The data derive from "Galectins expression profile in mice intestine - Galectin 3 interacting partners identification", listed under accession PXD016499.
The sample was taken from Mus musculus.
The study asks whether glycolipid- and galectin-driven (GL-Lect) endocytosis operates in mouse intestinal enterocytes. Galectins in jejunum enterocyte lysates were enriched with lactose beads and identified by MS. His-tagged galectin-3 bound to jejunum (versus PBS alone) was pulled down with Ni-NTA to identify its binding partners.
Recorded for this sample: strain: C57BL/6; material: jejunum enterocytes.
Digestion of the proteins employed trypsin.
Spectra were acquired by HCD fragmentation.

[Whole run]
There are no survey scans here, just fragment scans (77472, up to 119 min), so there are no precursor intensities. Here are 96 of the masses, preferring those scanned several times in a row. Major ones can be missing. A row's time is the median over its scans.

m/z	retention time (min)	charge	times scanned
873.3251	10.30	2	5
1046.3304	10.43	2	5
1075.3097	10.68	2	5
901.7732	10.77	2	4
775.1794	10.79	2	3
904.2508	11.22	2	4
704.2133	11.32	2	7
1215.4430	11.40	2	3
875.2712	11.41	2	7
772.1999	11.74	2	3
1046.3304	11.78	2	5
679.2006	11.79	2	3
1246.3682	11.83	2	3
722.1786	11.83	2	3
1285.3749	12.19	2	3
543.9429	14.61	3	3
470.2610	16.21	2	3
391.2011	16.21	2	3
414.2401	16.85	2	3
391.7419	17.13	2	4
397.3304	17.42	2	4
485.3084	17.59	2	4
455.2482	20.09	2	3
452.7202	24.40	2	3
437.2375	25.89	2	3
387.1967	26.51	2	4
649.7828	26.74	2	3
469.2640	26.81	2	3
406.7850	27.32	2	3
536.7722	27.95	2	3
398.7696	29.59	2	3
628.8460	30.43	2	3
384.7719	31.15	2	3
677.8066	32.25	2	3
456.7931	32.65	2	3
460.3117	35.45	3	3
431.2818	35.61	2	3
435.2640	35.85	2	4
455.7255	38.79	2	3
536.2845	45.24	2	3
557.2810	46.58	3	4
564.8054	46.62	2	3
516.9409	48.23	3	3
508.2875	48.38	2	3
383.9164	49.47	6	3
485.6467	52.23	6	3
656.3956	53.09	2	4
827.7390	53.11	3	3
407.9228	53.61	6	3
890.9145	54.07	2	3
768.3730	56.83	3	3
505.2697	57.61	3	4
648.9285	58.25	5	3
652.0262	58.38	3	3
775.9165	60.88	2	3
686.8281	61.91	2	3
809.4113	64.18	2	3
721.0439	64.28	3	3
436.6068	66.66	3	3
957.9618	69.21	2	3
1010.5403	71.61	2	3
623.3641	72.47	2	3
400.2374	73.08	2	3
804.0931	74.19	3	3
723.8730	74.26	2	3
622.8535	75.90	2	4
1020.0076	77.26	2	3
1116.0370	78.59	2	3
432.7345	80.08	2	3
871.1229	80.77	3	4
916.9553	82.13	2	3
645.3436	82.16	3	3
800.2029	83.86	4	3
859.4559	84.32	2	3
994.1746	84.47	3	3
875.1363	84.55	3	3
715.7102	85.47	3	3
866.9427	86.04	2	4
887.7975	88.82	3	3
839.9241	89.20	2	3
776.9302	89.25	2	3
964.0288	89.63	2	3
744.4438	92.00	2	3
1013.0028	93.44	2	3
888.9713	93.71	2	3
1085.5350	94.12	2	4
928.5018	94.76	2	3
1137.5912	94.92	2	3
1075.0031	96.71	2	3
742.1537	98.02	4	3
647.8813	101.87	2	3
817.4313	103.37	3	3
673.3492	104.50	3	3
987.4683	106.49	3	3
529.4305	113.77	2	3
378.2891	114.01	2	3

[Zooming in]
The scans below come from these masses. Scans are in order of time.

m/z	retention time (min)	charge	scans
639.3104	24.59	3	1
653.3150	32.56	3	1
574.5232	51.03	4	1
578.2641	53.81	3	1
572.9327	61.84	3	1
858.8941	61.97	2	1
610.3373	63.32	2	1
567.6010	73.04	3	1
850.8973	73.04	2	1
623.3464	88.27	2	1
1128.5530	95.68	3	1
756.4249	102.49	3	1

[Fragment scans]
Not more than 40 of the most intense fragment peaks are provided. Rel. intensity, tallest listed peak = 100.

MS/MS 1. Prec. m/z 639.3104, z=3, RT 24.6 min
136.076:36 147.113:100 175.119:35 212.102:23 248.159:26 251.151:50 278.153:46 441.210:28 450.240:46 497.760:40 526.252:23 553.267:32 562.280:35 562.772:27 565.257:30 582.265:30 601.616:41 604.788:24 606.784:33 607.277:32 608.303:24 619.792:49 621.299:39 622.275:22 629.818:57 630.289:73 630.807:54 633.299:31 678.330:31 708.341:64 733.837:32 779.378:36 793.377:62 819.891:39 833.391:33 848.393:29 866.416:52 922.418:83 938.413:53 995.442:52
Candidate peptides: {"LHERGDASKEDIDTAMK": "99%"}
Fragment annotation: 147.113: y1, 278.153: y2, 450.240: y4, 793.377: y7, 922.418: y8, 604.788: y11++, 833.391: y15++, 601.616: y16+++, 251.151: b2, 708.341: b6, 779.378: b7, 866.416: b8, 497.760: b9++, 562.280: b10++, 619.792: b11++, 819.891: b15++, 848.393: b8-H2O, 553.267: b10-H2O++, 633.299: precursor-H2O+++

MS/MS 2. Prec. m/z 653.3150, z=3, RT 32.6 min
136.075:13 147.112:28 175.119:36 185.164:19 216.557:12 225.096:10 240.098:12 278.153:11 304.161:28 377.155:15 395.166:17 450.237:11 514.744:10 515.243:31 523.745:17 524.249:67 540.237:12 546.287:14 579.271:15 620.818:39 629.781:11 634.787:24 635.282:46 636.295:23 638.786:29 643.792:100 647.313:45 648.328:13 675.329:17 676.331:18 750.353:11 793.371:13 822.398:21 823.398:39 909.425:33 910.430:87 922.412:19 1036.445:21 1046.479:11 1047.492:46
Candidate peptides: {"(ac)-LHERGDASKEDIDTAMK": "30%"}
Fragment annotation: 147.112: y1, 278.153: y2, 450.237: y4, 793.371: y7, 922.412: y8, 750.353: b6, 647.313: precursor-H2O+++

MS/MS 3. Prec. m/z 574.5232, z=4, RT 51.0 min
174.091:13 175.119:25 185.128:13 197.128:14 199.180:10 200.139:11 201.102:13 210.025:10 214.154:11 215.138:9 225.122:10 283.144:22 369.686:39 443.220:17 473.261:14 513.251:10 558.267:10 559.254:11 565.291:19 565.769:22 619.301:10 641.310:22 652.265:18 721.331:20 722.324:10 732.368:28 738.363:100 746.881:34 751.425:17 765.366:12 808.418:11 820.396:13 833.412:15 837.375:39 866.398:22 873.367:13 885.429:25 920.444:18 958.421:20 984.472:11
Candidate peptides: not identified

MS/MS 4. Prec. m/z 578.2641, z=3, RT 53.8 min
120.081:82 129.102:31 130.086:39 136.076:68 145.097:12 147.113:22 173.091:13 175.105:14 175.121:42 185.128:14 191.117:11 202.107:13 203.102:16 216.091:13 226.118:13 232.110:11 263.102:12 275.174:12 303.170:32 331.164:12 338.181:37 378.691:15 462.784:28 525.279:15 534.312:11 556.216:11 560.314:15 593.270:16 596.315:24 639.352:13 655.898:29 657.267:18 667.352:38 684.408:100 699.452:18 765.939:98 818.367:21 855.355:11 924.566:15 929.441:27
Candidate peptides: {"GRPDVAAFDFTSM(ox)M(ox)R": "99%"}
Fragment annotation: 175.121: y1, 556.216: y4, 657.267: y5, 525.279: b5, 596.315: b6, 667.352: b7, 929.441: b9, 593.270: y5-CH4SO, 120.081: immonium F

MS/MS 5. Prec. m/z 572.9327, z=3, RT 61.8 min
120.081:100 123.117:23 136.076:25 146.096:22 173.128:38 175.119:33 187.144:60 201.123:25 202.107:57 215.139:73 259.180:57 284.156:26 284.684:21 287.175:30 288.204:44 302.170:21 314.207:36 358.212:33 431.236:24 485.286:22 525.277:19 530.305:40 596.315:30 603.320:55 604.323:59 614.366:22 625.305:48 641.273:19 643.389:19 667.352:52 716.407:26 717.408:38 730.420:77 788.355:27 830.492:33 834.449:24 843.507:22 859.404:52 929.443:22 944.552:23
Against scan 4, this peptide measures about 15.99 Da lighter. Shared peaks include scan 4's b5, b6, b7, b9 and y1. Shifted by that mass: scan 4's y5 to 641.273.
Candidate peptides: {"GRPDVAAFDFTSM(ox)MR": "55%", "GRPDVAAFDFTSMM(ox)R": "35%"}
Fragment annotation (best match): 175.119: y1, 641.273: y5, 525.277: b5, 596.315: b6, 667.352: b7, 929.443: b9, 120.081: immonium F
Another precursor seems to contribute: SLTISIVAGAGR, charge 2, m/z 572.84; its peaks: 201.123: b2, 302.170: b3, 431.236: y5, 530.305: y6, 643.389: y7, 730.420: y8, 843.507: y9, 944.552: y10

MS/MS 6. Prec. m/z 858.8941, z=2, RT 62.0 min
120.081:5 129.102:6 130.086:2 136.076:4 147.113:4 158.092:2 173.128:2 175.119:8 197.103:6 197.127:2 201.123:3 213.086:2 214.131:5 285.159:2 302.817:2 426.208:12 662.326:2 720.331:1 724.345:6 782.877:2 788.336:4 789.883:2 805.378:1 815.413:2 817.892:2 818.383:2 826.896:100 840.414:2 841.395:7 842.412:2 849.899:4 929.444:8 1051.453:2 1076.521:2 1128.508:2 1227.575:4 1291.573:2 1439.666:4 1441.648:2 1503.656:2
Candidate peptides: {"GRPDVAAFDFTSM(ox)MR": "50%", "GRPDVAAFDFTSMM(ox)R": "40%"}
Fragment annotation (best match): 175.119: y1, 788.336: y6, 1291.573: y11, 1503.656: y13, 214.131: b2, 426.208: b4, 929.444: b9, 1076.521: b10, 158.092: y1-NH3, 724.345: y6-CH4SO, 1128.508: y10-CH4SO, 1227.575: y11-CH4SO, 1439.666: y13-CH4SO, 197.103: b2-NH3, 826.896: precursor-CH4SO++, 849.899: precursor-H2O++, 120.081: immonium F

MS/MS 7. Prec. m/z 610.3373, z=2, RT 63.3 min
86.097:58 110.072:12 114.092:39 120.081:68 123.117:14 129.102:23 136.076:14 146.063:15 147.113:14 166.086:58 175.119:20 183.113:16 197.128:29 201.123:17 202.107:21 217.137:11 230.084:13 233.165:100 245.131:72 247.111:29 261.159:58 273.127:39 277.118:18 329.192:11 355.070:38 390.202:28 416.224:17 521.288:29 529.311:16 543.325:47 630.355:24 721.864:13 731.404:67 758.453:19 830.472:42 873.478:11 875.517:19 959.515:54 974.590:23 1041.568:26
Candidate peptides: {"LFEVTTLSGPR": "99%"}
Fragment annotation: 175.119: y1, 329.192: y3, 416.224: y4, 529.311: y5, 630.355: y6, 731.404: y7, 830.472: y8, 959.515: y9, 261.159: b2, 390.202: b3, 873.478: b8-H2O, 233.165: a2, 183.113: int VT-H2O, 201.123: int VT, 277.118: int FE, 86.097: immonium L/I, 120.081: immonium F

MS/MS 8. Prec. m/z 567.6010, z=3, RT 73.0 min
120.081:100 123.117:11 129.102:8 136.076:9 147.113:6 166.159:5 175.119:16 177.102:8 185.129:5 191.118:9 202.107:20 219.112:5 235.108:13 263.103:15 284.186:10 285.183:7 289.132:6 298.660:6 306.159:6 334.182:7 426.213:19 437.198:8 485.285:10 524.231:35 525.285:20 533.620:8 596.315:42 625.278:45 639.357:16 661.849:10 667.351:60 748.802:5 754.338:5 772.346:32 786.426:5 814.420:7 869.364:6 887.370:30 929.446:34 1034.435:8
Relative to scan 4, this peptide measures about 31.99 Da lighter. Recurring here: that scan's b6, b7, b9 and y1. Shifted by that mass: that scan's y4 to 524.231, y5 to 625.278.
Candidate peptides: {"GRPDVAAFDFTSMMR": "99%"}
Fragment annotation: 175.119: y1, 306.159: y2, 437.198: y3, 524.231: y4, 625.278: y5, 772.346: y6, 887.370: y7, 1034.435: y8, 426.213: b4, 596.315: b6, 298.660: b6++, 667.351: b7, 334.182: b7++, 814.420: b8, 929.446: b9, 289.132: y2-NH3, 754.338: y6-H2O, 869.364: y7-H2O, 639.357: a7, 786.426: a8, 191.118: int AF-CO, 219.112: int AF, 235.108: int FD-CO, 263.103: int FD, 120.081: immonium F

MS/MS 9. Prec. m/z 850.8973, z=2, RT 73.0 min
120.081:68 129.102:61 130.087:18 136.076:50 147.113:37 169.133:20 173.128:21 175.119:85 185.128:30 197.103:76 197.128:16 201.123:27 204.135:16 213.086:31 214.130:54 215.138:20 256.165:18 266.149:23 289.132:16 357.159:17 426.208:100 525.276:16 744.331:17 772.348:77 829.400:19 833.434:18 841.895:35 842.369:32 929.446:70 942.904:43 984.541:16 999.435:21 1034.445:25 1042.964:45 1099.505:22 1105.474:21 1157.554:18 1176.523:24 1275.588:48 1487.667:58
The same neutral mass as scan 8, at another charge and at about the same time. Recurring here: that scan's b4, b9, y1, y6 and y8.
Candidate peptides: {"GRPDVAAFDFTSMMR": "99%"}
Fragment annotation: 175.119: y1, 772.348: y6, 1034.445: y8, 1105.474: y9, 1176.523: y10, 1275.588: y11, 1487.667: y13, 744.331: y13++, 214.130: b2, 426.208: b4, 525.276: b5, 929.446: b9, 289.132: y2-NH3, 197.103: b2-NH3, 841.895: precursor-H2O++, 213.086: int PD, 120.081: immonium F

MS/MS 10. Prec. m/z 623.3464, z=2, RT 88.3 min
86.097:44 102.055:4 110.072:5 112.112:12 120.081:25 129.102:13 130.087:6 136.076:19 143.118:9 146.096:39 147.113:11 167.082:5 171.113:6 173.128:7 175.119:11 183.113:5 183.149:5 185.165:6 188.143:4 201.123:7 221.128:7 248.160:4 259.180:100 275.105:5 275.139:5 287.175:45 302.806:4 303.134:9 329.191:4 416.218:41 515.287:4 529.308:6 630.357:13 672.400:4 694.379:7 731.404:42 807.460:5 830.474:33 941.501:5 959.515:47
Compared with scan 7, the neutral mass is about 26.02 Da heavier. The peaks in common include that scan's y1, y3, y5, y6, y7 and y9. Moved by the same mass: scan 7's b2 to 287.175, b3 to 416.218.
Candidate peptides: {"(+26)-LFEVTTLSGPR": "65%"}
Fragment annotation: 175.119: y1, 329.191: y3, 529.308: y5, 630.357: y6, 731.404: y7, 959.515: y9, 287.175: b2, 416.218: b3, 515.287: b4, 941.501: y9-H2O, 112.112: a1, 259.180: a2, 173.128: int VT-CO, 183.113: int VT-H2O, 201.123: int VT, 86.097: immonium L/I, 102.055: immonium E, 120.081: immonium F

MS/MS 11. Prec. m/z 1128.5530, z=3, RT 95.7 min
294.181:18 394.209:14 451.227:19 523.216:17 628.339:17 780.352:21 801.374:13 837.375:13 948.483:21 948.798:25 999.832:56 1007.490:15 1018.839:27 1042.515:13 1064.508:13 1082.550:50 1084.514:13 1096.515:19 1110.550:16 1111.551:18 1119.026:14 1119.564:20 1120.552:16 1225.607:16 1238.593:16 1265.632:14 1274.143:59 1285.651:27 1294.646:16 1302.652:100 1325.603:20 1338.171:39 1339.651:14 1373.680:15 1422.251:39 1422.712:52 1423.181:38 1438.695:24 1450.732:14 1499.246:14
Candidate peptides: {"EEAGPGPAAGPGTQPGLYSYIRDDLFTSEIFK": "90%"}
Fragment annotation: 294.181: y2, 1082.550: y18++, 1225.607: y21++, 1274.143: y22++, 1302.652: y23++, 1338.171: y24++, 1373.680: y25++, 1450.732: y27++, 1499.246: y28++, 1018.839: y29+++, 780.352: b9, 837.375: b10, 1265.632: y22-NH3++, 523.216: b6-H2O, 394.209: int PGPAA, 451.227: int PGPAAG

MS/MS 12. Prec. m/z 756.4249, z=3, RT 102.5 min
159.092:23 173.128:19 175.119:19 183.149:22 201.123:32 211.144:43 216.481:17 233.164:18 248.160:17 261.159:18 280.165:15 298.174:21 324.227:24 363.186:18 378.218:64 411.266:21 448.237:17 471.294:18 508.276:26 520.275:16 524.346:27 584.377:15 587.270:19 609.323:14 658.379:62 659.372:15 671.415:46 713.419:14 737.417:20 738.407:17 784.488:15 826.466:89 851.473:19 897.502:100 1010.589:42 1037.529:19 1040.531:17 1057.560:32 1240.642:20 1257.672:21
Candidate peptides: {"LSPLLFLENTEIAAPPLAETK": "99%"}
Fragment annotation: 248.160: y2, 448.237: y4, 658.379: y6, 378.218: y7++, 826.466: y8, 897.502: y9, 1010.589: y10, 201.123: b2, 298.174: b3, 411.266: b4, 524.346: b5, 671.415: b6, 784.488: b7, 1257.672: b11, 737.417: y7-H2O, 738.407: y7-NH3, 280.165: b3-H2O, 1240.642: b11-NH3, 173.128: a2, 183.149: int PL-CO, 211.144: int PL, 233.164: int LF-CO, 261.159: int LF, 324.227: int PLL, 471.294: int PLLF, 508.276: int PPLAE, 584.377: int PLLFL, 609.323: int PPLAET, 713.419: int PLLFLE

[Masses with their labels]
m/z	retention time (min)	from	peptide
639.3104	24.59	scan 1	LHERGDASKEDIDTAMK
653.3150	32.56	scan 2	(ac)-LHERGDASKEDIDTAMK (only a guess)
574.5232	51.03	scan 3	not assigned
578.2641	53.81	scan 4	GRPDVAAFDFTSM(ox)M(ox)R
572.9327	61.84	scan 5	GRPDVAAFDFTSM(ox)MR (site uncertain)
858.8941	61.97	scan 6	GRPDVAAFDFTSM(ox)MR (site uncertain)
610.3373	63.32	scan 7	LFEVTTLSGPR
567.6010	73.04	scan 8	GRPDVAAFDFTSMMR
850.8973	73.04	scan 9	GRPDVAAFDFTSMMR
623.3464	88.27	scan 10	(+26)-LFEVTTLSGPR (uncertain)
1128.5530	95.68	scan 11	EEAGPGPAAGPGTQPGLYSYIRDDLFTSEIFK
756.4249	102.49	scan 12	LSPLLFLENTEIAAPPLAETK